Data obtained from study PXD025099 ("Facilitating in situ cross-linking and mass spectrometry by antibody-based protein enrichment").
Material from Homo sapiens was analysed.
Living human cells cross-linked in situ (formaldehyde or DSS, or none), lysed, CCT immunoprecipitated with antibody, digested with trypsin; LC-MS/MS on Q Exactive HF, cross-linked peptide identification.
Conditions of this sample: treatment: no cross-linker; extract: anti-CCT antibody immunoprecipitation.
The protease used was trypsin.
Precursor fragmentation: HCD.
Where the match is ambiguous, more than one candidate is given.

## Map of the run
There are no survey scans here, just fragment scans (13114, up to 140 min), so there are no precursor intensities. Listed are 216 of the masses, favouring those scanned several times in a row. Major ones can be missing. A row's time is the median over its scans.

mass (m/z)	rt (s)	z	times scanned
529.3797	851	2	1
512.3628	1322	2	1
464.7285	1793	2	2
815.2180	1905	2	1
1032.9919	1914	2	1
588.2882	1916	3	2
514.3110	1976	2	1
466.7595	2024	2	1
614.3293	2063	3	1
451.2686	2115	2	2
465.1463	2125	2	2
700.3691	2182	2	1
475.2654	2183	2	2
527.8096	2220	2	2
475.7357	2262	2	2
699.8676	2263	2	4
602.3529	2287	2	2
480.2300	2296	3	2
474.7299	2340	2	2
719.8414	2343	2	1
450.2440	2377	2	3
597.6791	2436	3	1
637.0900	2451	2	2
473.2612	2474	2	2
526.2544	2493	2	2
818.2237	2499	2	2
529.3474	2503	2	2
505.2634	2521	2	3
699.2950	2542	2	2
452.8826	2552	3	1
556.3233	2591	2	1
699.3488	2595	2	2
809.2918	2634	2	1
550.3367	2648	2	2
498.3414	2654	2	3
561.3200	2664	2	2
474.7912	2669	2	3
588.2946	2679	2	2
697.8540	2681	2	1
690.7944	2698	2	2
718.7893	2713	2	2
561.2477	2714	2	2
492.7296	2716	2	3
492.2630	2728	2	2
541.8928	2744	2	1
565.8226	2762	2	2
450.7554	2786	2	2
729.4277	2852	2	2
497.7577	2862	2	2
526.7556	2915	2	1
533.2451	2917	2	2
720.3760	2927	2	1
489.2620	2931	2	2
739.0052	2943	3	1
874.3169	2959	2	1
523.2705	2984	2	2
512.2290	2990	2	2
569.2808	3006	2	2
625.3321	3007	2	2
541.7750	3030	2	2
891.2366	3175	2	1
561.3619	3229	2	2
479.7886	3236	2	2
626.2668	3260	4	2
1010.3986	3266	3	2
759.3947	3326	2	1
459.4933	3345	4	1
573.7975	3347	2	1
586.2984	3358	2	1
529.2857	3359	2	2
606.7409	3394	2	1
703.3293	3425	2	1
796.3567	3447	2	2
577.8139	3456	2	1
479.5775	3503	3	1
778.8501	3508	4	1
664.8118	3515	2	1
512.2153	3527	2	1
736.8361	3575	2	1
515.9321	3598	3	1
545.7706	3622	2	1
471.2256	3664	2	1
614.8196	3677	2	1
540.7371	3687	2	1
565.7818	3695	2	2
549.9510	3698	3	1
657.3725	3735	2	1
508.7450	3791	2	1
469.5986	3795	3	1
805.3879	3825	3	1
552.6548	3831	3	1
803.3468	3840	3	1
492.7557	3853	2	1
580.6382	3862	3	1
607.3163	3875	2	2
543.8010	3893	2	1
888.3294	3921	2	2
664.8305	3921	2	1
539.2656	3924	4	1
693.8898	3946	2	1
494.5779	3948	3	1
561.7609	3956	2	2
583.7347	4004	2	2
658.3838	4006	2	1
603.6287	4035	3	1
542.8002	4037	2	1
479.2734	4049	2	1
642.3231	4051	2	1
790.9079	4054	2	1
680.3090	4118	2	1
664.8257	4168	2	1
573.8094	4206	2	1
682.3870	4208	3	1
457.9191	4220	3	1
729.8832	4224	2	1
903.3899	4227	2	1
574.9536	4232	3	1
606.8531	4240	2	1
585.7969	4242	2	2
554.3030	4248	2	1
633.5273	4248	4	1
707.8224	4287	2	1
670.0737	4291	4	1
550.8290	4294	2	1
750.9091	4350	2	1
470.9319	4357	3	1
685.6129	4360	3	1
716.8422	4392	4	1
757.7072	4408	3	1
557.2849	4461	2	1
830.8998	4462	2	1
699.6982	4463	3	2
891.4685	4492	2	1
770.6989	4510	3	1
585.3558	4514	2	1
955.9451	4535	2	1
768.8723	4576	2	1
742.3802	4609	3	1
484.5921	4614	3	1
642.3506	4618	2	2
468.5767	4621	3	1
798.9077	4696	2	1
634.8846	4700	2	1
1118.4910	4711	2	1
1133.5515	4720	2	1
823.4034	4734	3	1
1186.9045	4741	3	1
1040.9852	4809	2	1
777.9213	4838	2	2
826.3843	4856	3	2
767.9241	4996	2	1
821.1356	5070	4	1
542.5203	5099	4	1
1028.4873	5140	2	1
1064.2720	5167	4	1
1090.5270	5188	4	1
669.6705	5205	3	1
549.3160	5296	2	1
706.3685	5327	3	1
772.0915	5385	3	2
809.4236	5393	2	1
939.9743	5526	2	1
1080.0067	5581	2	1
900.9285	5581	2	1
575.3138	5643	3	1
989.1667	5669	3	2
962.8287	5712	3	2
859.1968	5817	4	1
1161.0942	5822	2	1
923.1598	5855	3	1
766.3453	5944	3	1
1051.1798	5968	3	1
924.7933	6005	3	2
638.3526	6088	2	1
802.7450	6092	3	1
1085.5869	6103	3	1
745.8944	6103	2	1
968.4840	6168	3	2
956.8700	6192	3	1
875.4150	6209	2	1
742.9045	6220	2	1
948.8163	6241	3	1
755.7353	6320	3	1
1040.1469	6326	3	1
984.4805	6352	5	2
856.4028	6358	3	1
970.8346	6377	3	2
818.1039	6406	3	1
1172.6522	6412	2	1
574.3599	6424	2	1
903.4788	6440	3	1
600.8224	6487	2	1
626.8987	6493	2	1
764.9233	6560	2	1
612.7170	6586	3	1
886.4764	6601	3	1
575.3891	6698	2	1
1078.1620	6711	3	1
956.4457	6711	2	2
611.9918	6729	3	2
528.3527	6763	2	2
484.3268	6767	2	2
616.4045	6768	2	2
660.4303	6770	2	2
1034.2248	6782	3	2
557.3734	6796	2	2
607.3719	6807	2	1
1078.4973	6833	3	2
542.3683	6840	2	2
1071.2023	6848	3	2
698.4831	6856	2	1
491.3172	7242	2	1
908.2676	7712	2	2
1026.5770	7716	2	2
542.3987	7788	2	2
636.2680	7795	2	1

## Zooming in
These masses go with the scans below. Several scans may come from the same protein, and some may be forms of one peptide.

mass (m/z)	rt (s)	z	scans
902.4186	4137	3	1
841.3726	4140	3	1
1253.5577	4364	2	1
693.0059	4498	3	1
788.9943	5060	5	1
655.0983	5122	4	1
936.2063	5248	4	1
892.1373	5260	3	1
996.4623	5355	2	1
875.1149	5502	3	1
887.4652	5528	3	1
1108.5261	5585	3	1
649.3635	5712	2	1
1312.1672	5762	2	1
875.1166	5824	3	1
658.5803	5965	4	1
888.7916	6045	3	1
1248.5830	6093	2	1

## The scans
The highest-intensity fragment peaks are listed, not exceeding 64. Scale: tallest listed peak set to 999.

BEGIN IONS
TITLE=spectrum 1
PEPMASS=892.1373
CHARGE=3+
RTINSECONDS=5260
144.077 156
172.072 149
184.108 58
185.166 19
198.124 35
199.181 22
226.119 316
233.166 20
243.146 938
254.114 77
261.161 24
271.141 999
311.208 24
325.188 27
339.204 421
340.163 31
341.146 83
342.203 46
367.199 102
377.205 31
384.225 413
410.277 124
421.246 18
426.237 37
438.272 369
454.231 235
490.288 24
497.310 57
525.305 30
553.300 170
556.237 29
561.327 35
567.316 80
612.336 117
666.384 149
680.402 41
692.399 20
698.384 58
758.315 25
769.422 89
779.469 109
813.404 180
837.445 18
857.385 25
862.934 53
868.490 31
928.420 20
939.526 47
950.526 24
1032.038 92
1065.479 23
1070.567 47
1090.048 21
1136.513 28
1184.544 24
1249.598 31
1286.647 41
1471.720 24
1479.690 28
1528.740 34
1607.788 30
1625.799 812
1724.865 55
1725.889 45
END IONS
Peak annotations:
b2	271.141
a2	243.146
y17	1625.799
PQL internal	339.204
b3	384.225
PQLV internal	438.272
PQ internal	226.119
LDPQ internal	454.231
y17(2+)	813.404
a1	144.077
b1	172.072
b5	612.336
b3-NH3	367.199
y21(2+)	1032.038
y7	769.422
DPQ internal	341.146
b2-NH3	254.114
y6	698.384
b4	497.310
y18	1724.865
y18(2+)	862.934
y9	939.526
y10	1070.567
LLD internal	342.203
y12	1286.647
y8-NH3(2+)	426.237
y5	561.327
PQ-CO internal	198.124
y16	1528.740
y3	377.205
PGGGA internal	340.163
y8	868.490
y17-H2O	1607.788
b8	950.526
y4	490.288
y15	1471.720
b7	837.445
Peptide: [Carbamidomethyl]-NVLLDPQLVPGGGASEMAVAHALTEK (prob. 90%)

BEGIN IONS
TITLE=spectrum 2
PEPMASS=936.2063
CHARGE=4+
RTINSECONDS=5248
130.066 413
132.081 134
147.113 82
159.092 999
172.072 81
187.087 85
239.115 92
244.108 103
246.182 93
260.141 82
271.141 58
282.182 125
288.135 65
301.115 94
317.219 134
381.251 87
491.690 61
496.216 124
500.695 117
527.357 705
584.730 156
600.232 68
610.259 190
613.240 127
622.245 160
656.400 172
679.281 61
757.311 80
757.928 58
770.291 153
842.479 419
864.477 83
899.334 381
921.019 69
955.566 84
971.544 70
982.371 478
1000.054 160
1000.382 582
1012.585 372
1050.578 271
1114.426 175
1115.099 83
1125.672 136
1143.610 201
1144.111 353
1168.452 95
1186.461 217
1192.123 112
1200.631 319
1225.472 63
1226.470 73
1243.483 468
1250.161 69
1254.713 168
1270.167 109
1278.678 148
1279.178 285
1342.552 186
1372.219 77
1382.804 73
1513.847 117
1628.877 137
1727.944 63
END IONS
Peak annotations:
Imm-W	159.092
y5	527.357
b8	1000.382
b8-H2O	982.371
b10	1243.483
y7	842.479
b7	899.334
y9	1012.585
y21(2+) M+1	1144.111
y22(2+)	1200.631
y24(2+) M+1	1279.178
y19(2+)	1050.578
b9	1186.461
y21(2+)	1143.610
b5	610.259
b11	1342.552
y6	656.400
y11	1254.713
b10(2+)	622.245
y18(2+)	1000.054
b9-H2O(2+)	584.730
b6	770.291
y24(2+)	1278.678
y14	1628.877
y10	1125.672
y3	317.219
b10-H2O(2+)	613.240
PLA internal	282.182
b4	496.216
b8(2+)	500.695
y13	1513.847
y22-NH3(2+)	1192.123
y24-NH3(2+)	1270.167
WG internal	244.108
b9-H2O	1168.452
NGE internal	301.115
y2	246.182
b2	239.115
PLAV internal	381.251
y8	955.566
y15(2+)	864.477
y20(2+)	1115.099
y1	147.113
MK internal	260.141
NG internal	172.072
b13(2+)	757.311
b10-H2O M+1	1226.470
y12	1382.804
y17(2+)	971.544
y16(2+)	921.019
y23(2+)	1250.161
TW internal	288.135
y15	1727.944
b10-H2O	1225.472
b8-H2O(2+)	491.690
GVN internal	271.141
Peptide: HTQENC[Carbamidomethyl]ETWGVNGETGTLVDMKELGIWEPLAVK (prob. 99%)

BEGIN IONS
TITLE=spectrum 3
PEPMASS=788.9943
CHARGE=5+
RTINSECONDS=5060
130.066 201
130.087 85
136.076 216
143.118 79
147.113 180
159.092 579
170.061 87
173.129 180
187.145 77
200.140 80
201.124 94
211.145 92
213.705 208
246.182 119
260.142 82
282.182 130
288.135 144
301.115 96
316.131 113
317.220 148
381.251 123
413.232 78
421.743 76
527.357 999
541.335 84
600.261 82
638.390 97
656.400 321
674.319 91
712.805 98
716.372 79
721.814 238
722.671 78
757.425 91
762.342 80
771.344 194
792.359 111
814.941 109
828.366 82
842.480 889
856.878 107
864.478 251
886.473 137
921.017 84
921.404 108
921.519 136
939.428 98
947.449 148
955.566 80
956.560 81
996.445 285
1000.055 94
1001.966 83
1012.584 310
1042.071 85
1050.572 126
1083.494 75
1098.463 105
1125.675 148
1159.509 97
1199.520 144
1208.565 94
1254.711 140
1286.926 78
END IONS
Against scan 2, this peptide measures about 199.14 Da heavier. Recurring here: that scan's y8, y9, y10, y11, y15(2+), y16(2+), y18(2+) and y19(2+). Moved by the same mass, divided by the ion's charge: that scan's b7 to 1098.463 (b9 here), b8 to 1199.520 (b10 here), b8(2+) to 600.261 (b10(2+) here), b10(2+) to 721.814 (b12(2+) here), b13(2+) to 856.878 (b15(2+) here).
Peak annotations:
y5	527.357
y7	842.480
Imm-W	159.092
y6	656.400
y9	1012.584
y15(2+)	864.478
b12(2+)	721.814
b13(2+)	771.344
y1	147.113
y3	317.220
y10	1125.675
b10	1199.520
TW internal	288.135
y11	1254.711
y16(2+) M+1	921.519
PLA internal	282.182
y19(2+)	1050.572
PLAV internal	381.251
y2	246.182
WE internal	316.131
b7-NH3	792.359
y14(2+)	814.941
b16(2+)	921.404
b15(2+)	856.878
b9	1098.463
b12-H2O(2+)	712.805
b25(3+)	939.428
y6-H2O	638.390
NGE internal	301.115
y18(2+)	1000.055
PL internal	211.145
y13(2+)	757.425
y1-NH3	130.087
y19-NH3(2+)	1042.071
y16(2+)	921.017
b14(2+)	828.366
MK internal	260.142
b10(2+)	600.261
b13-H2O(2+)	762.342
y8	955.566
b2	200.140
y7-NH3(2+)	413.232
y7(2+)	421.743
Peptide: AKHTQENC[Carbamidomethyl]ETWGVNGETGTLVDMKELGIWEPLAVK (prob. 99%)

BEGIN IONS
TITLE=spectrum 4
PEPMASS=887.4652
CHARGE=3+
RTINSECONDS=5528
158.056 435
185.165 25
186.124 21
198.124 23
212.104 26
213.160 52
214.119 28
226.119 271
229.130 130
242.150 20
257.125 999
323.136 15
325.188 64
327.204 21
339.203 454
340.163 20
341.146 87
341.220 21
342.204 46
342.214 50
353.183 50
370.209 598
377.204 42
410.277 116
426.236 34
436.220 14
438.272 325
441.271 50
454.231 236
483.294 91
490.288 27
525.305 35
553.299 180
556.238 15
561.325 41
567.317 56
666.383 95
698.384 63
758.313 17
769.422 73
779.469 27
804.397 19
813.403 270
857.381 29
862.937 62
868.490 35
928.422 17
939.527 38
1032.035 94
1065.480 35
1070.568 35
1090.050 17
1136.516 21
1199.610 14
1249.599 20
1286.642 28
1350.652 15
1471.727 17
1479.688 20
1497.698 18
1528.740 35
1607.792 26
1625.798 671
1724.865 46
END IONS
Compared with scan 1, the neutral mass is about 14.02 Da lighter. Shared peaks include that scan's y12, y15, y16, y17, y17(2+), y18, y18(2+) and y21(2+). Moved by the same mass: scan 1's b1 to 158.056, b2 to 257.125, b3 to 370.209, b4 to 483.294.
Peak annotations:
b2	257.125
y17	1625.798
b3	370.209
PQL internal	339.203
b1	158.056
PQLV internal	438.272
PQ internal	226.119
y17(2+)	813.403
LDPQ internal	454.231
a2	229.130
y21(2+)	1032.035
b4	483.294
DPQ internal	341.146
y7	769.422
y6	698.384
y18(2+)	862.937
VL internal	213.160
a3	342.214
VLLD internal	441.271
b3-NH3	353.183
LLD internal	342.204
y18	1724.865
y3	377.204
y5	561.325
y9	939.527
y8	868.490
y16	1528.740
y10	1070.568
y8-NH3(2+)	426.236
y12	1286.642
y4	490.288
PGG internal	212.104
y17-H2O	1607.792
VL-CO internal	185.165
PQ-CO internal	198.124
QLV internal	341.220
PGGGA internal	340.163
QL internal	242.150
y17-H2O(2+)	804.397
y15	1471.727
y11	1199.610
Peptide: [Carbamyl]-NVLLDPQLVPGGGASEMAVAHALTEK (prob. 90%)

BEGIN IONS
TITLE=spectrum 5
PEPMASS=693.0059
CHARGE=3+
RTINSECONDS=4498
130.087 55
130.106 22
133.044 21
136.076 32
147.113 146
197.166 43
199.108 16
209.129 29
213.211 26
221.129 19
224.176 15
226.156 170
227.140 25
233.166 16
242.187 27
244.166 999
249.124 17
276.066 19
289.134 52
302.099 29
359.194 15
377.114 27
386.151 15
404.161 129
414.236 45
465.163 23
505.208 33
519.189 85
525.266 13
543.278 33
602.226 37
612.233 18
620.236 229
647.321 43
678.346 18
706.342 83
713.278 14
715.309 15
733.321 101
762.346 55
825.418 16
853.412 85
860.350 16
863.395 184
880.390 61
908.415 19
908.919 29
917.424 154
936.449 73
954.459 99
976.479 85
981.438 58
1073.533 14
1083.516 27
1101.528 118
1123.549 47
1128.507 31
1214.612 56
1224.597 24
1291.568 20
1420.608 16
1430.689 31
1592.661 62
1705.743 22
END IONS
Peak annotations:
y2	244.166
y7	863.395
y2-H2O	226.156
b15(2+)	917.424
y1	147.113
DC[Carbamidomethyl]K internal	404.161
b9	1101.528
b8	954.459
DC[Carbamidomethyl]KD internal	519.189
y8	976.479
b7	853.412
b6	706.342
b8-H2O	936.449
b10	1214.612
y1-NH3	130.087
y6	762.346
C[Carbamidomethyl]K internal	289.134
y9	1123.549
b4	414.236
y5	647.321
TDC[Carbamidomethyl]K internal	505.208
b5	543.278
Imm-Y	136.076
b12	1430.689
GDE internal	302.099
b15-NH3(2+)	908.919
TDC[Carbamidomethyl] internal	377.114
b9-H2O	1083.516
b2	242.187
y2-NH3	227.140
y10	1224.597
GDEY internal	465.163
Imm-C(cam)	133.044
FT-CO internal	221.129
DC[Carbamidomethyl] internal	276.066
b15-H2O(2+)	908.415
a6	678.346
FT internal	249.124
a7	825.418
b4-NH3(2+)	199.108
b2-H2O	224.176
y3	359.194
a9	1073.533
b5-H2O	525.266
Peptide: KIGDEYFTFITDC[Carbamidomethyl]KDPK (prob. 99%)

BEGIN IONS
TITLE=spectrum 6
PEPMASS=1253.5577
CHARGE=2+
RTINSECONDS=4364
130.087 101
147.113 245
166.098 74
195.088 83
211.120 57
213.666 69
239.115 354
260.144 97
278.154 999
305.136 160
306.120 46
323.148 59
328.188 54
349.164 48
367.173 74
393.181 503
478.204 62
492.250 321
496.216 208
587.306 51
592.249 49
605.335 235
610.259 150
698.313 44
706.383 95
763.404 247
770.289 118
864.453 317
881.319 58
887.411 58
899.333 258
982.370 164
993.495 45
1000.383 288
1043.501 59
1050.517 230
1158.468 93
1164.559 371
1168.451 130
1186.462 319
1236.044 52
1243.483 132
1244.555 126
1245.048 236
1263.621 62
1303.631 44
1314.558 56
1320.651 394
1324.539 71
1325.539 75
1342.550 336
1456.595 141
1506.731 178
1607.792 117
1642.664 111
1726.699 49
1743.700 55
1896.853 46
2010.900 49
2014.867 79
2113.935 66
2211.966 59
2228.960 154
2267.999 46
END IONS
Against scan 2, the neutral mass is about 1235.70 Da lighter. Shared peaks include that scan's b5, b6, b7, b8, b9, b10, b11 and y1. Moved by the same mass: scan 2's y13 to 278.154 (y2 here), y14 to 393.181 (y3 here), y15 to 492.250 (y4 here).
Peak annotations:
y2	278.154
y3	393.181
y13	1320.651
y11	1164.559
b2	239.115
b11	1342.550
y4	492.250
b9	1186.462
y8	864.453
b8	1000.383
b7	899.333
y7	763.404
y1	147.113
p-NH3(2+)	1245.048
y5	605.335
y10	1050.517
b4	496.216
y14	1506.731
b8-H2O	982.370
b20	2228.960
b5	610.259
b12	1456.595
b10	1243.483
b9-H2O	1168.451
p-H2O(2+)	1244.555
b6	770.289
y15	1607.792
b14	1642.664
y1-NH3	130.087
y2-H2O	260.144
y6	706.383
a9	1158.468
b18	2014.867
b11-H2O M+1	1325.539
b3	367.173
b11-H2O	1324.539
b19	2113.935
b4-H2O	478.204
y12	1263.621
b7-H2O	881.319
a2	211.120
a11	1314.558
b15	1743.700
LVD internal	328.188
y18	2010.900
b5-H2O	592.249
b3-H2O	349.164
y17	1896.853
y20	2267.999
y9	993.495
y13-NH3	1303.631
Peptide: HTQENC[Carbamidomethyl]ETWGVNGETGTLVDMK (prob. 99%)

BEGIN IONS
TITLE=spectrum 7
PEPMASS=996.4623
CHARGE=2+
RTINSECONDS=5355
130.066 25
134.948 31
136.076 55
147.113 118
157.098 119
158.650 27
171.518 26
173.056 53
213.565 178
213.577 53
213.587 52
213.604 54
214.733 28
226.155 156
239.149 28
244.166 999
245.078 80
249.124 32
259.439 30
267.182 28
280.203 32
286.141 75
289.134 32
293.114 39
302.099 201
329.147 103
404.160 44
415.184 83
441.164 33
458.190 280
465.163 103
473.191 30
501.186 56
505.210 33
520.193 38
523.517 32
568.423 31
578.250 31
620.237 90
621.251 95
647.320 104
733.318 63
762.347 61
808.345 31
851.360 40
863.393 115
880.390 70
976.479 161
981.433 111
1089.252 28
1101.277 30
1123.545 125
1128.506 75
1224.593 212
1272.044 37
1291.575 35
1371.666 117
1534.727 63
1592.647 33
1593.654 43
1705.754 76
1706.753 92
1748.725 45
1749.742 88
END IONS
Compared with scan 5, this peptide measures about 85.09 Da lighter. Shared peaks include that scan's y1, y2, y5, y6, y7, y8, y9 and y10. Shifted by that mass: scan 5's b2 to 157.098 (b1 here), b4 to 329.147 (b3 here), b5 to 458.190 (b4 here), b6 to 621.251 (b5 here).
Peak annotations:
y2	244.166
b4	458.190
y10	1224.593
GDE internal	302.099
y8	976.479
y2-H2O	226.155
y9	1123.545
b1	157.098
y1	147.113
y11	1371.666
y7	863.393
y5	647.320
b3	329.147
GDEY internal	465.163
b5	621.251
DE internal	245.078
y12	1534.727
y6	762.347
Imm-Y	136.076
GD internal	173.056
DC[Carbamidomethyl]K internal	404.160
b7-H2O	851.360
EY internal	293.114
TDC[Carbamidomethyl]K internal	505.210
C[Carbamidomethyl]K internal	289.134
FT internal	249.124
Peptide: [Carbamyl]-IGDEYFTFITDC[Carbamidomethyl]KDPK (prob. 85%)

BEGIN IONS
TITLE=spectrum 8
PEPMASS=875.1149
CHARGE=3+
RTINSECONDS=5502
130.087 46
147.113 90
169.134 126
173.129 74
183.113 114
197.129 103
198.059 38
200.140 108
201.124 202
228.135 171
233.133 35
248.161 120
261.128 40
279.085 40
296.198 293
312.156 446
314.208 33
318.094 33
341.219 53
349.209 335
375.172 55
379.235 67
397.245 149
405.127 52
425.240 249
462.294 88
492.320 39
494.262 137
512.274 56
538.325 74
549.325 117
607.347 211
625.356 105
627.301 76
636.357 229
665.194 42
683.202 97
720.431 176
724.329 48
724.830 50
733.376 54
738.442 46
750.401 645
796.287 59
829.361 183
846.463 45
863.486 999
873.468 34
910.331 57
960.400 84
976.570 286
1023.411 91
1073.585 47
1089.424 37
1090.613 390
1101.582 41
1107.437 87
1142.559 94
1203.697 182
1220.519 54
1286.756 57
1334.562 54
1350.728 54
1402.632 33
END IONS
Peak annotations:
y8	863.486
y7	750.401
PVD internal	312.156
y10	1090.613
y3	349.209
b3-H2O	296.198
y9	976.570
IPVD internal	425.240
y6	636.357
b6-H2O	607.347
b2	201.124
y11	1203.697
b7-H2O	720.431
LN internal	228.135
SIPV internal	397.245
PV-CO internal	169.134
y2	248.161
y5	549.325
b2-H2O	183.113
LN-CO internal	200.140
b6	625.356
PV internal	197.129
b11	1142.559
y1	147.113
y4	462.294
PVDISD internal	627.301
a2	173.129
PVDIS internal	512.274
M[Oxidation]LN internal	375.172
y7-NH3	733.376
y12	1350.728
LNI internal	341.219
SDSD internal	405.127
y10-NH3	1073.585
b7	738.442
y1-NH3	130.087
y8-NH3	846.463
M[Oxidation]L internal	261.128
MM[Oxidation] internal	279.085
b5-H2O	492.320
M[Oxidation]L-CO internal	233.133
b13-H2O	1402.632
b3	314.208
DSD internal	318.094
Peptide: ISIPVDISDSDMM[Oxidation]LNIINSSITTK (prob. 85%); alternatively ISIPVDISDSDM[Oxidation]MLNIINSSITTK (prob. 10%)

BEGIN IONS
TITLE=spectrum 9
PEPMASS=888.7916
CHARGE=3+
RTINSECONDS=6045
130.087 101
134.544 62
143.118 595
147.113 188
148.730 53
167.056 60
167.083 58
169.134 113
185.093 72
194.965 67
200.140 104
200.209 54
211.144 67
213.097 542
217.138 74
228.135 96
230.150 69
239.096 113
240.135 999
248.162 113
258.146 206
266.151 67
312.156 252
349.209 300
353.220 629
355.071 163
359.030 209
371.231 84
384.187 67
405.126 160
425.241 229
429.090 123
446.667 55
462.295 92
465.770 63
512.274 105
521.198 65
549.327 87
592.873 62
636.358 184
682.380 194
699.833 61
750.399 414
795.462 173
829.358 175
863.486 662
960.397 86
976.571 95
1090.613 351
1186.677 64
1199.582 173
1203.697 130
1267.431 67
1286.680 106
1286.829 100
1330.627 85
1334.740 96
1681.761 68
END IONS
Against scan 8, the neutral mass is about 41.03 Da heavier. The peaks in common include that scan's y4, y5, y6, y7, y8, y9, y10 and y11.
Peak annotations:
b2-H2O	240.135
y8	863.486
b3-H2O	353.220
a1	143.118
y7	750.399
y10	1090.613
y3	349.209
PVD internal	312.156
IPVD internal	425.241
b2	258.146
b6	682.380
y1	147.113
y6	636.358
b11	1199.582
b7	795.462
SDSD internal	405.126
y11	1203.697
y2	248.162
PVDIS internal	512.274
LN-CO internal	200.140
y1-NH3	130.087
y12	1334.740
LN internal	228.135
y9	976.571
y4	462.295
y5	549.327
b12	1330.627
b3	371.231
a2	230.150
IP internal	211.144
y11-NH3	1186.677
Peptide: [Carbamidomethyl]-ISIPVDISDSDMMLNIINSSITTK (prob. 70%)

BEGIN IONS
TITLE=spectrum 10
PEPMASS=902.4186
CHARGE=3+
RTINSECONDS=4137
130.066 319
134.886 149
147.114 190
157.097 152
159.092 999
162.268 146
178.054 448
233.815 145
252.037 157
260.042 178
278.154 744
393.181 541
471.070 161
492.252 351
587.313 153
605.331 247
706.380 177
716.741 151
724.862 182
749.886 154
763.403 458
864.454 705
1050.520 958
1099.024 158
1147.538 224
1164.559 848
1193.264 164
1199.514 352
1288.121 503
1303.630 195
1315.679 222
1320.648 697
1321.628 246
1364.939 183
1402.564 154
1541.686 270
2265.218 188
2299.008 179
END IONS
Compared with scan 6, the neutral mass is about 199.13 Da heavier. The peaks in common include scan 6's y4, y5, y6, y7, y8, y10, y11 and y13. Moved by the same mass: that scan's b8 to 1199.514 (b10 here), b11 to 1541.686 (b13 here).
Peak annotations:
Imm-W	159.092
y10	1050.520
y11	1164.559
y2	278.154
y8	864.454
y13	1320.648
y3	393.181
y7	763.403
b10	1199.514
y4	492.252
b13	1541.686
y5	605.331
y11-NH3	1147.538
y13-NH3	1303.630
y1	147.114
y6	706.380
GV internal	157.097
Peptide: AKHTQENC[Carbamidomethyl]ETWGVNGETGTLVDMK (prob. 99%)

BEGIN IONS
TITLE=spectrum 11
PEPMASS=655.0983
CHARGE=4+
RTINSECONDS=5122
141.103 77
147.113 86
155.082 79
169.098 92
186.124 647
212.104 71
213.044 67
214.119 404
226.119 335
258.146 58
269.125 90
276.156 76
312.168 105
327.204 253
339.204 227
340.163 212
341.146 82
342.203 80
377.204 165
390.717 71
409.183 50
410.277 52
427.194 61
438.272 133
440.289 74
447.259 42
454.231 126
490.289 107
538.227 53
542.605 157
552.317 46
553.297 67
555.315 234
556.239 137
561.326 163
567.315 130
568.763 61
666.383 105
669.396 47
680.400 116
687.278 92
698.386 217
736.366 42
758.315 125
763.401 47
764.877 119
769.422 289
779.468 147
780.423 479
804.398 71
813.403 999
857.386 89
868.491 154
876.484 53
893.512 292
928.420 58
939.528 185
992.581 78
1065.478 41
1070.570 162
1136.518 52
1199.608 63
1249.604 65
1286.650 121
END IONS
Against scan 1, this peptide measures about 57.03 Da lighter. The peaks in common include scan 1's y5, y6, y7, y8, y9, y10, y12 and y17(2+). Shifted by that mass: that scan's b2 to 214.119, b3 to 327.204, b4 to 440.289, b5 to 555.315, b7 to 780.423.
Peak annotations:
y17(2+)	813.403
a2	186.124
b7	780.423
b2	214.119
PQ internal	226.119
b8	893.512
y7	769.422
b3	327.204
b5	555.315
PQL internal	339.204
y6	698.386
PGGGA internal	340.163
y9	939.528
y3	377.204
y5	561.326
y10	1070.570
y17(3+)	542.605
y8	868.491
PQLV internal	438.272
LDPQ internal	454.231
y12	1286.650
y16(2+)	764.877
y4	490.289
PGGG internal	269.125
y1	147.113
DPQ internal	341.146
LLD internal	342.203
PG internal	155.082
b9	992.581
y2	276.156
b4	440.289
PGG internal	212.104
y17-H2O(2+)	804.398
y11	1199.608
PGGGAS internal	427.194
y2-H2O	258.146
b8-NH3	876.484
b7-NH3	763.401
y15(2+)	736.366
Peptide: NVLLDPQLVPGGGASEMAVAHALTEK (prob. 99%)

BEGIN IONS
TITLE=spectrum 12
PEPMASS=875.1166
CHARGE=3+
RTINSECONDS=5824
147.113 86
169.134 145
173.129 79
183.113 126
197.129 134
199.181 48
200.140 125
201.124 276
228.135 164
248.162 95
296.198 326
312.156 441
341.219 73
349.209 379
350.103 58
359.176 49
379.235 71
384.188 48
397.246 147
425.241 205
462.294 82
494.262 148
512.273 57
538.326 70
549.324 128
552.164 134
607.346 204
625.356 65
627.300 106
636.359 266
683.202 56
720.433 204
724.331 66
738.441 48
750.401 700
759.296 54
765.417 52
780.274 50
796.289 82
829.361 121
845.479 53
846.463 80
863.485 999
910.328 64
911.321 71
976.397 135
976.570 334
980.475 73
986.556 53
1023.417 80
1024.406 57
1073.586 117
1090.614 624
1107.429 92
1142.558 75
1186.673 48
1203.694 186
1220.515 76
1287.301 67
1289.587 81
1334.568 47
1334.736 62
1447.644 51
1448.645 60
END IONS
The same precursor as scan 8, but 5 min later. A modification may sit on another residue here, which would move the fragments between the two sites. Shared peaks include that scan's y4, y5, y6, y7, y8, y9, y10 and y11.
Peak annotations:
y8	863.485
y7	750.401
y10	1090.614
PVD internal	312.156
y3	349.209
y9	976.570
b3-H2O	296.198
b2	201.124
y6	636.359
IPVD internal	425.241
b7-H2O	720.433
b6-H2O	607.346
y11	1203.694
LN internal	228.135
SIPV internal	397.246
PV-CO internal	169.134
PV internal	197.129
y5	549.324
b2-H2O	183.113
LN-CO internal	200.140
y10-NH3	1073.586
PVDISD internal	627.300
y2	248.162
y1	147.113
y4	462.294
b12	1289.587
y8-NH3	846.463
a2	173.129
b11	1142.558
LNI internal	341.219
b6	625.356
y12	1334.736
SDM[Oxidation] internal	350.103
PVDIS internal	512.273
y8-H2O	845.479
MLN internal	359.176
y11-NH3	1186.673
b7	738.441
Peptide: ISIPVDISDSDM[Oxidation]MLNIINSSITTK (prob. 95%)

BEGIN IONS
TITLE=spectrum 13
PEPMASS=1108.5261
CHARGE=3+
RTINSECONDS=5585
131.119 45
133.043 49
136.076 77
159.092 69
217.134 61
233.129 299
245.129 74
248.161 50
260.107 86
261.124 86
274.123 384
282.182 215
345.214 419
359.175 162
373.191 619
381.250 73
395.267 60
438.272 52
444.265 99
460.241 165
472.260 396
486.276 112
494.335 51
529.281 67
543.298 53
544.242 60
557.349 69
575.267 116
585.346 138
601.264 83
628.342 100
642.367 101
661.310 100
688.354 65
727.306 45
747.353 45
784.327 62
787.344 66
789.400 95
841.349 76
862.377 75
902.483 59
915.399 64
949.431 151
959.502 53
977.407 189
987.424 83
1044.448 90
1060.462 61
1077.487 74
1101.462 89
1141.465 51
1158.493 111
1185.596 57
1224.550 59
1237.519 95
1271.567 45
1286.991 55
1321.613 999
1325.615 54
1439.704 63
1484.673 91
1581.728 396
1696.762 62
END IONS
Peak annotations:
y11	1321.613
b3	373.191
y3	345.214
y13	1581.728
b4	472.260
b2	274.123
PY-CO internal	233.129
y4	460.241
C[Carbamidomethyl]VV internal	359.175
y8	949.431
b5	585.346
y5	575.267
b6	642.367
y11(2+)	661.310
a4	444.265
y7	789.400
y12	1484.673
PY internal	261.124
C[Carbamidomethyl]V internal	260.107
Imm-Y	136.076
PF internal	245.129
y9	1077.487
a5	557.349
Imm-W	159.092
y6	688.354
PEWQEN internal	784.327
PF-CO internal	217.134
y9-NH3	1060.462
PYGPE internal	544.242
y10	1224.550
b8	902.483
b11	1185.596
b9	959.502
y2	248.161
Imm-C(cam)	133.043
PFQC[Carbamidomethyl]TI internal	747.353
Peptide: LC[Carbamidomethyl]VVLGPYGPEWQENPYPFQC[Carbamidomethyl]TIDDPTK (prob. 99%)

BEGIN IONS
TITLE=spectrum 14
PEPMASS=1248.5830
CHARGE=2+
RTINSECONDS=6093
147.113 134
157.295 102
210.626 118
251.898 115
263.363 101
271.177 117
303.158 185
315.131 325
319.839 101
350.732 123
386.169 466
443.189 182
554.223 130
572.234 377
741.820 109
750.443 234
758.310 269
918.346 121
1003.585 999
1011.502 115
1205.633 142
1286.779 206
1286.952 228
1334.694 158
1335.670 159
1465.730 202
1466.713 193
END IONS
Peak annotations:
y9	1003.585
b4	386.169
b6	572.234
b3	315.131
b7	758.310
y6	750.443
y13	1465.730
b5	443.189
y12	1334.694
y1	147.113
b6-H2O	554.223
b8	918.346
Peptide: [Acetyl]-TGNAGEWC[Carbamidomethyl]LMESDPGVFTELIK (prob. 99%)

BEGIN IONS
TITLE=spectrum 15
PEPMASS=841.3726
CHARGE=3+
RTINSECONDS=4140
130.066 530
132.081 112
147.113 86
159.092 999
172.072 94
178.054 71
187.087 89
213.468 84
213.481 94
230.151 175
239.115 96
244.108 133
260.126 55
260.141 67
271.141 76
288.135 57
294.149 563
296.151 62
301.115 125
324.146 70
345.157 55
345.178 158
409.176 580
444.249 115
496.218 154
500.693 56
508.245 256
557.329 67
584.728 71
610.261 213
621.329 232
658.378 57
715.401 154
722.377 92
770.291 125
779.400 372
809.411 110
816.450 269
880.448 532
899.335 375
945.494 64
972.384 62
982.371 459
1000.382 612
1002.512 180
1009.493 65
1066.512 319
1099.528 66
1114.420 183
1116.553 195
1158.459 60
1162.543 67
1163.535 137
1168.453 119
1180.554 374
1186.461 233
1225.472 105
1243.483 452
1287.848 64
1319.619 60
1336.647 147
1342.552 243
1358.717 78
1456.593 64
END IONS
Compared with scan 6, the neutral mass is about 16.00 Da heavier. Recurring here: scan 6's b6, b7, b8, b9, b10, b11, b12 and y1. Shifted by that mass: that scan's y2 to 294.149, y3 to 409.176, y4 to 508.245, y5 to 621.329, y6 to 722.377.
Peak annotations:
Imm-W	159.092
b8	1000.382
y3	409.176
y2	294.149
y8	880.448
b8-H2O	982.371
b10	1243.483
b7	899.335
y11	1180.554
y7	779.400
y10	1066.512
y8-CH4SO	816.450
y4	508.245
b11	1342.552
b9	1186.461
y5	621.329
b5	610.261
y11-CH4SO	1116.553
y10-CH4SO	1002.512
y2-CH4SO	230.151
y3-CH4SO	345.178
y7-CH4SO	715.401
b4	496.218
y13	1336.647
y11-NH3	1163.535
WG internal	244.108
NGE internal	301.115
b6	770.291
b9-H2O	1168.453
y4-CH4SO	444.249
b10-H2O	1225.472
b2	239.115
NG internal	172.072
y6	722.377
y1	147.113
GVN internal	271.141
b9-H2O(2+)	584.728
TW-CO internal	260.141
y5-CH4SO	557.329
y11-H2O	1162.543
y9	1009.493
y9-CH4SO	945.494
b12	1456.593
a8	972.384
y13-NH3	1319.619
a9	1158.459
TW internal	288.135
y6-CH4SO	658.378
b8(2+)	500.693
TGT internal	260.126
TWG internal	345.157
Peptide: HTQENC[Carbamidomethyl]ETWGVNGETGTLVDM[Oxidation]K (prob. 99%)

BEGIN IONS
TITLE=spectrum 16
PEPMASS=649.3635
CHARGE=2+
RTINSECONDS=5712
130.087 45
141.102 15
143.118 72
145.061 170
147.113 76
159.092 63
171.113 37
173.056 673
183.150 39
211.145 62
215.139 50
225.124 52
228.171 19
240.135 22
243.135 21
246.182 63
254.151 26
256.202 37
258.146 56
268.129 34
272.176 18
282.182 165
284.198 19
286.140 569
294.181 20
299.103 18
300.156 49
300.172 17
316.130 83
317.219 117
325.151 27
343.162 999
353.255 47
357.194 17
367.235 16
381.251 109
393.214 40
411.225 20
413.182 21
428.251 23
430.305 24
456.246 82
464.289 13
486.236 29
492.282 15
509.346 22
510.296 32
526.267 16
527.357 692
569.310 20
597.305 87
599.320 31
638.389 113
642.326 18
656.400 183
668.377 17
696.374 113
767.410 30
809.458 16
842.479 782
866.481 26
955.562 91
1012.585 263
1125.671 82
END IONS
Compared with scan 2, the neutral mass is about 2444.08 Da lighter. The peaks in common include that scan's y2, y3, y5, y6, y7, y8, y9 and y10.
Peak annotations:
b3	343.162
y7	842.479
y5	527.357
b1	173.056
b2	286.140
y9	1012.585
y6	656.400
a1	145.061
PLA internal	282.182
y3	317.219
y6-H2O	638.389
PLAV internal	381.251
y8	955.562
WE internal	316.130
y10	1125.671
b4	456.246
y1	147.113
LG-CO internal	143.118
Imm-W	159.092
y2	246.182
PL internal	211.145
a2	258.146
y1-NH3	130.087
PL-CO internal	183.150
LG internal	171.113
b2-H2O	268.129
GIWE internal	486.236
b3-H2O	325.151
y4	430.305
a4	428.251
WEP internal	413.182
EPLA internal	411.225
LGI internal	284.198
y2-H2O	228.171
IW-CO internal	272.176
b5	642.326
GIW internal	357.194
IW internal	300.172
IWEP internal	526.267
Peptide: [Carbamyl]-ELGIWEPLAVK (prob. 90%)

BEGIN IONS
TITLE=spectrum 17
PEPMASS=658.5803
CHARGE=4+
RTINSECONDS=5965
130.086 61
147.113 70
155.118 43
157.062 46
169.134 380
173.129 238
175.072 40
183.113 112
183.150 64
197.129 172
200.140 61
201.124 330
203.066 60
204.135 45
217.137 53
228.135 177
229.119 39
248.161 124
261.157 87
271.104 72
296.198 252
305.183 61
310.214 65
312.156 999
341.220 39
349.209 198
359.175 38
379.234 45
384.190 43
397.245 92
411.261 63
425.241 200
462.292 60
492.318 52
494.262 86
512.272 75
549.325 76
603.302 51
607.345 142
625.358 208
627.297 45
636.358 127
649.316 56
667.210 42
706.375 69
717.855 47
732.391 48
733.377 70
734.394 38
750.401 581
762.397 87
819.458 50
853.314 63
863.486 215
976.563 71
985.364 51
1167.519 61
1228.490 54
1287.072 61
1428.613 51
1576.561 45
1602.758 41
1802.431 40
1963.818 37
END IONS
Compared with scan 12, the neutral mass is about 7.96 Da heavier. Recurring here: scan 12's y2, y3, y4, y5, y6, y7, y8 and y9.
Peak annotations:
y7	750.401
PV-CO internal	169.134
b2	201.124
b3-H2O	296.198
a2	173.129
y8	863.486
y3	349.209
LN internal	228.135
PV internal	197.129
y6	636.358
y2	248.161
b2-H2O	183.113
SIPV internal	397.245
b7	762.397
y5	549.325
y9	976.563
y1	147.113
IPV internal	310.214
b4	411.261
y1-NH3	130.086
LN-CO internal	200.140
SD internal	203.066
y4	462.292
b6	649.316
b5-H2O	492.318
b13	1428.613
y7-H2O	732.391
SS-H2O internal	157.062
SS internal	175.072
LNI internal	341.220
MLN internal	359.175
Peptide: ISIPVDISDSDMMLNIINSSITTK and an aluminium ion in place of three protons (+23.958 Da), position not fixed by the fragments (prob. 90%)

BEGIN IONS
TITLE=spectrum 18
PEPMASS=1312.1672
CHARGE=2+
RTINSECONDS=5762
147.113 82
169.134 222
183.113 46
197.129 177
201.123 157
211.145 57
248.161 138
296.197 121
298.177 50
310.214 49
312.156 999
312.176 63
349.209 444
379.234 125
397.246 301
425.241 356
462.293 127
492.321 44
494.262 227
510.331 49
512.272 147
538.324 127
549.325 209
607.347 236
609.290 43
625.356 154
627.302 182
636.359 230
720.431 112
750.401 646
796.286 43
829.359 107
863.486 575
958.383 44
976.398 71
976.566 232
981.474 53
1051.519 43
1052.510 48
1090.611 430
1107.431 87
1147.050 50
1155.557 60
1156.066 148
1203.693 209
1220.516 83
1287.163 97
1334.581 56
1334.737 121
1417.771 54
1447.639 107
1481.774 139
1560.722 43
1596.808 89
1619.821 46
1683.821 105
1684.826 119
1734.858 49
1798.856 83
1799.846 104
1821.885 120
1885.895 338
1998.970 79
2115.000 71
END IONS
The same neutral mass as scan 8, in a different charge state, but 4 min later. A modification may sit on another residue here, which would move the fragments between the two sites. The peaks in common include scan 8's y4, y5, y6, y7, y8, y9, y10 and y11.
Peak annotations:
PVD internal	312.156
y7	750.401
y8	863.486
y3	349.209
y10	1090.611
IPVD internal	425.241
y17	1885.895
SIPV internal	397.246
b6-H2O	607.347
y9	976.566
y6	636.359
PV-CO internal	169.134
y5	549.325
y11	1203.693
PVDISD internal	627.302
PV internal	197.129
b2	201.123
b6	625.356
y21(2+) M+1	1156.066
PVDIS internal	512.272
y13	1481.774
y2	248.161
y4	462.293
b3-H2O	296.197
y12	1334.737
y17-CH4SO	1821.885
y15 M+1	1684.826
b7-H2O	720.431
y15	1683.821
y16 M+1	1799.846
y14	1596.808
y16	1798.856
y1	147.113
y18	1998.970
y21(2+)	1155.557
IP internal	211.145
y13-CH4SO	1417.771
y21-NH3(2+)	1147.050
SIP internal	298.177
y16-CH4SO	1734.858
IPV internal	310.214
b5	510.331
b2-H2O	183.113
b5-H2O	492.321
Peptide: ISIPVDISDSDM[Oxidation]MLNIINSSITTK (prob. 95%)

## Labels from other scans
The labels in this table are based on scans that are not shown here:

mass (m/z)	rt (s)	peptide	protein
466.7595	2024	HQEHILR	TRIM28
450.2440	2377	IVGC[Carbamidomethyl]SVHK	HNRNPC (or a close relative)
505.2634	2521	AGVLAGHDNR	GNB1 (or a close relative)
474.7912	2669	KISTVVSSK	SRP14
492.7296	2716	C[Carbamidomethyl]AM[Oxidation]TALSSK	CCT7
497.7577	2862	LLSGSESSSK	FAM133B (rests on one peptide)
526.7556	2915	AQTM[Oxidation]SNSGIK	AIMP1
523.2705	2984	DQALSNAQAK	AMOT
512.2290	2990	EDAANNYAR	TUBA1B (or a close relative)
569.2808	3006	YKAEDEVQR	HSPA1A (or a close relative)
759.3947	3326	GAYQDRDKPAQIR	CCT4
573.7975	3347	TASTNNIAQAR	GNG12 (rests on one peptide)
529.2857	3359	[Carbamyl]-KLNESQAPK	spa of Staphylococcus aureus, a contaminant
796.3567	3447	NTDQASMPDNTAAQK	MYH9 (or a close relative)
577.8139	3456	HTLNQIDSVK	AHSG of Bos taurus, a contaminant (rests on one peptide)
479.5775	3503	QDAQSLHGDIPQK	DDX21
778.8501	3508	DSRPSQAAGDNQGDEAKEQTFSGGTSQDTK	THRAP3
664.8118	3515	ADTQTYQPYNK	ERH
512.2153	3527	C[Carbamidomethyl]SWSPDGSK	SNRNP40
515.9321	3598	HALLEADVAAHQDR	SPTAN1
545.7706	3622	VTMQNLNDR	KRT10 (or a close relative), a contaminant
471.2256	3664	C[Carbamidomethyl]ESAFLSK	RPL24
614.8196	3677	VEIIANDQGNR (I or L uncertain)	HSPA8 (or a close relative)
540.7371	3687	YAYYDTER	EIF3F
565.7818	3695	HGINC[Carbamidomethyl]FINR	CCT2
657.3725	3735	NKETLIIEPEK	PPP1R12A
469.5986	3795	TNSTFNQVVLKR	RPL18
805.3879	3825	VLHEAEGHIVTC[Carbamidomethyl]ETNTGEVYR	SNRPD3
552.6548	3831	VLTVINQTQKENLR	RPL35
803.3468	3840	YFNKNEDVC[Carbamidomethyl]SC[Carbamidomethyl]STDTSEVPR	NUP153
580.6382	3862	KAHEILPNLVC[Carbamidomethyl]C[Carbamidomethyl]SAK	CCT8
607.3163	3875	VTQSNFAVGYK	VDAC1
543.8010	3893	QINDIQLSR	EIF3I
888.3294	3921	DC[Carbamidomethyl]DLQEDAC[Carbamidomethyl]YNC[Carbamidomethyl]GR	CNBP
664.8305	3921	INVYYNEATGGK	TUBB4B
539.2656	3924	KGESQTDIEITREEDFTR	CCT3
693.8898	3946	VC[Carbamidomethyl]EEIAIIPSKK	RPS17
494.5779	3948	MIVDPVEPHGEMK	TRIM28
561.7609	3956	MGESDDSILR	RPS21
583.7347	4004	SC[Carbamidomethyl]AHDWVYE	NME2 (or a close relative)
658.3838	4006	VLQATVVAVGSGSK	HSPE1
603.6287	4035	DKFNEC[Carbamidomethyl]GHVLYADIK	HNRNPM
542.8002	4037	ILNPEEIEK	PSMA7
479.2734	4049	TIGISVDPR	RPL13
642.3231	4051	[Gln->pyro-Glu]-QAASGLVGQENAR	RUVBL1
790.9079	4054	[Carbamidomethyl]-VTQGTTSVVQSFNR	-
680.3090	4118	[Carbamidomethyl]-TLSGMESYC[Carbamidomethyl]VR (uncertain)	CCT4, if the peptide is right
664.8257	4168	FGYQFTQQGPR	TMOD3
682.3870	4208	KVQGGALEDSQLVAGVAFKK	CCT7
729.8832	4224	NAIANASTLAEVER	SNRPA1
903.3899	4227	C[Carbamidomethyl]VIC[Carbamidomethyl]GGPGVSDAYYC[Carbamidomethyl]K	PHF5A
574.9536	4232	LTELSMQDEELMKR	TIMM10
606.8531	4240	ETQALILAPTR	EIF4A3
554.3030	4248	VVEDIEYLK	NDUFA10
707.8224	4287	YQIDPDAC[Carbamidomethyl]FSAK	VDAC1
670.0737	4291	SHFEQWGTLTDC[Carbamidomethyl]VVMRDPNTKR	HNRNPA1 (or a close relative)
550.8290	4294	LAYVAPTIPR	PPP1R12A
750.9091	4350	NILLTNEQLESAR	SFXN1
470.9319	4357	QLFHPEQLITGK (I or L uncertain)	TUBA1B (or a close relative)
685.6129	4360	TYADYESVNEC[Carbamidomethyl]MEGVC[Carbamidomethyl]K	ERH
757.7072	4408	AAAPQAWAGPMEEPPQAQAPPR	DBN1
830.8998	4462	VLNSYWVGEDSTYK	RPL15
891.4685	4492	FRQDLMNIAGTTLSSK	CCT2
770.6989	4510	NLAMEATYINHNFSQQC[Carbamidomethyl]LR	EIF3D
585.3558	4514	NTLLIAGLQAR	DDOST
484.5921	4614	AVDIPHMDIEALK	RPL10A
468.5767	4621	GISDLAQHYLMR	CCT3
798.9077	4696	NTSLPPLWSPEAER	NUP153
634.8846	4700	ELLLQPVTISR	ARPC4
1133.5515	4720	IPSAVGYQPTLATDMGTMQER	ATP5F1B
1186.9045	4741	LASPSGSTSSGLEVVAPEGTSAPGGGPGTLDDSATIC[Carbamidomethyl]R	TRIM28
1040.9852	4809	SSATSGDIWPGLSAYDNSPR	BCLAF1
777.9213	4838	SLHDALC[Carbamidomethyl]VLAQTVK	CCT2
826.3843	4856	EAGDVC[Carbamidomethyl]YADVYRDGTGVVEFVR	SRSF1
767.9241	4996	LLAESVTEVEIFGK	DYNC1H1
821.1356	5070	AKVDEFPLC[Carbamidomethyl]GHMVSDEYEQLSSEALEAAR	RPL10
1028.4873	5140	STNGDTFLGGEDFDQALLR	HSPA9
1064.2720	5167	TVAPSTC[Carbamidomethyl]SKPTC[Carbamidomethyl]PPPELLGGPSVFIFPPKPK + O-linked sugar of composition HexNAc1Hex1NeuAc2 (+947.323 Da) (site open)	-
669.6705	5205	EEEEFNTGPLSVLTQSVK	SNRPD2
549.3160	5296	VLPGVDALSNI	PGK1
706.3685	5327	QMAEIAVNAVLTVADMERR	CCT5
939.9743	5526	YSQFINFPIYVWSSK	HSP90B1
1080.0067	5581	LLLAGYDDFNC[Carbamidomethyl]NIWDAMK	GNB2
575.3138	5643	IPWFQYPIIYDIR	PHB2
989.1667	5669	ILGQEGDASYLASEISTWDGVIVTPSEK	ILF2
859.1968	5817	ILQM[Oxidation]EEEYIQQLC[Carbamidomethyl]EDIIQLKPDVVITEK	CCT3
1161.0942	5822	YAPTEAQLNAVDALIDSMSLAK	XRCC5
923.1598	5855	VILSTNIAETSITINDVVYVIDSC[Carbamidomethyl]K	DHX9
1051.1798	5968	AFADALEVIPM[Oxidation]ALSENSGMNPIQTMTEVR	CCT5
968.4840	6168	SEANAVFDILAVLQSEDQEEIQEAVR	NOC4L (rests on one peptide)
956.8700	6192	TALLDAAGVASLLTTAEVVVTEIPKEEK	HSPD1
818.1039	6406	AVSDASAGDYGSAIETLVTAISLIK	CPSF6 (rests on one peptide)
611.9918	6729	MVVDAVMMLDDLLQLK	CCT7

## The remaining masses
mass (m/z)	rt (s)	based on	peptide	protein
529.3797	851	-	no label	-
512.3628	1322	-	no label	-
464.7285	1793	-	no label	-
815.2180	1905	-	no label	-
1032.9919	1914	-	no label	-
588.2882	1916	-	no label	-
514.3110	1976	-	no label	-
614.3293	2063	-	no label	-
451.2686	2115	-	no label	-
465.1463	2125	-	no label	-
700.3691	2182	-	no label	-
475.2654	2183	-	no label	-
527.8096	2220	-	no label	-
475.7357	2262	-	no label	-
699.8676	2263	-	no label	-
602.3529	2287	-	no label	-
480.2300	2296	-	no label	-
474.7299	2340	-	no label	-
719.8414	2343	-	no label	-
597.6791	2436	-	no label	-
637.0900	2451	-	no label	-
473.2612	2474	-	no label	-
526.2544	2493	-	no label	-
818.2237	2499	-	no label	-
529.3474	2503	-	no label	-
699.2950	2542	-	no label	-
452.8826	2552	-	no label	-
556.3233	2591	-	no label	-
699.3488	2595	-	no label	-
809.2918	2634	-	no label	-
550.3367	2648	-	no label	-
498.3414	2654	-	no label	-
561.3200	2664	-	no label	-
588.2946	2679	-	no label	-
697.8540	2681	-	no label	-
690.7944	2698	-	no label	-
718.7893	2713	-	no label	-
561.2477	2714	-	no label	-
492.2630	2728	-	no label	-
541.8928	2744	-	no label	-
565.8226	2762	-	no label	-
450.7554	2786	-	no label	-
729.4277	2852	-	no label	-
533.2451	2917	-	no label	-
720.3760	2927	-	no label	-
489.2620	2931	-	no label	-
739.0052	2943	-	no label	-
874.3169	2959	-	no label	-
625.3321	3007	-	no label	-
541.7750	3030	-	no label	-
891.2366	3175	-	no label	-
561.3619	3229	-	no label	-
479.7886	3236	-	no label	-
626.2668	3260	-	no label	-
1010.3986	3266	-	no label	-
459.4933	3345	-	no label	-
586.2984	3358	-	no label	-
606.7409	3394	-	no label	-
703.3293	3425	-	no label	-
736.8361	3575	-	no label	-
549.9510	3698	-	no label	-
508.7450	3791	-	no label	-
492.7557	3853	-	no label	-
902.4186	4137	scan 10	AKHTQENC[Carbamidomethyl]ETWGVNGETGTLVDMK	CCT3
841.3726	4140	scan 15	HTQENC[Carbamidomethyl]ETWGVNGETGTLVDM[Oxidation]K	CCT3
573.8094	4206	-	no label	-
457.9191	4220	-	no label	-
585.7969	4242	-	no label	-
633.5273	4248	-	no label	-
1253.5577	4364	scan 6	HTQENC[Carbamidomethyl]ETWGVNGETGTLVDMK	CCT3
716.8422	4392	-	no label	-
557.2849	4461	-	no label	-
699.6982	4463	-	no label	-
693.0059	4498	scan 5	KIGDEYFTFITDC[Carbamidomethyl]KDPK	CCT3
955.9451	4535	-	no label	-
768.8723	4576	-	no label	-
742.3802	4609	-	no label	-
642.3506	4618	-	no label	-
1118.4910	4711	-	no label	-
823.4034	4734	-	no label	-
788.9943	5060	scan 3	AKHTQENC[Carbamidomethyl]ETWGVNGETGTLVDMKELGIWEPLAVK	CCT3
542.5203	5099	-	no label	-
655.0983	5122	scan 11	NVLLDPQLVPGGGASEMAVAHALTEK	CCT3
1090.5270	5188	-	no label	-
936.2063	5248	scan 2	HTQENC[Carbamidomethyl]ETWGVNGETGTLVDMKELGIWEPLAVK	CCT3
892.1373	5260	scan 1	[Carbamidomethyl]-NVLLDPQLVPGGGASEMAVAHALTEK	CCT3
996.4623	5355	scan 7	[Carbamyl]-IGDEYFTFITDC[Carbamidomethyl]KDPK	CCT3
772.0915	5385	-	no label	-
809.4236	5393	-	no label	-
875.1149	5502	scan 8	ISIPVDISDSDMM[Oxidation]LNIINSSITTK (site uncertain)	CCT3
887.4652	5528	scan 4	[Carbamyl]-NVLLDPQLVPGGGASEMAVAHALTEK	CCT3
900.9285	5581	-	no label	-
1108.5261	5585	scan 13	LC[Carbamidomethyl]VVLGPYGPEWQENPYPFQC[Carbamidomethyl]TIDDPTK	SNX18
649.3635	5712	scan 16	[Carbamyl]-ELGIWEPLAVK	CCT3
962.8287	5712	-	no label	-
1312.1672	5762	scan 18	ISIPVDISDSDM[Oxidation]MLNIINSSITTK	CCT3
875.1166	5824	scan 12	ISIPVDISDSDM[Oxidation]MLNIINSSITTK	CCT3
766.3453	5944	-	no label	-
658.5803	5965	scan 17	ISIPVDISDSDMMLNIINSSITTK, carrying an aluminium ion in place of three protons (+23.958 Da) at an undetermined site	CCT3
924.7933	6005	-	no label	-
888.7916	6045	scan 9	[Carbamidomethyl]-ISIPVDISDSDMMLNIINSSITTK (uncertain)	CCT3, if the peptide is right
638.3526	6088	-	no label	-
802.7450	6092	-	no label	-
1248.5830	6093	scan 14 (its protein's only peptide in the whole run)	[Acetyl]-TGNAGEWC[Carbamidomethyl]LMESDPGVFTELIK	UCHL5 (rests on one peptide)
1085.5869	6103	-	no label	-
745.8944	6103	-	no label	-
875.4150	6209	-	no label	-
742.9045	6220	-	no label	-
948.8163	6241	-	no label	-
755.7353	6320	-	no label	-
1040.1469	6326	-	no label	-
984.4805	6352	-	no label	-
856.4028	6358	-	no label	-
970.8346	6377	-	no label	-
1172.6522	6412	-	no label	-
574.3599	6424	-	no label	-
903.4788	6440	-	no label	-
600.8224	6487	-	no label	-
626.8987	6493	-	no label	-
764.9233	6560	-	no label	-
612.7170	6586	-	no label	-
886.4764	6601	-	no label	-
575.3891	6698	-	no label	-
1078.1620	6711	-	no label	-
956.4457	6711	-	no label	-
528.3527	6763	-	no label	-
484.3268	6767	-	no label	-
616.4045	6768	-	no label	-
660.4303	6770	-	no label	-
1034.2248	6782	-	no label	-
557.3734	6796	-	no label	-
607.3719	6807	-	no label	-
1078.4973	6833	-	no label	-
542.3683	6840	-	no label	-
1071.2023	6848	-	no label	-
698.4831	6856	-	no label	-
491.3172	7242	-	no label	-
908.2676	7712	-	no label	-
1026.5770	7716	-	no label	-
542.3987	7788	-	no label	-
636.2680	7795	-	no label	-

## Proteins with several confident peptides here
- Scans 1, 2, 3, 4, 5, 6, 7, 8, 10, 11, 12, 15, 16, 17 and 18: 9 peptides of T-complex protein 1 subunit gamma (CCT3, P49368). These scans cover residues 140-163, 354-370, 400-425 and 468-502 of its 545 residues. Scan 9 may belong here too.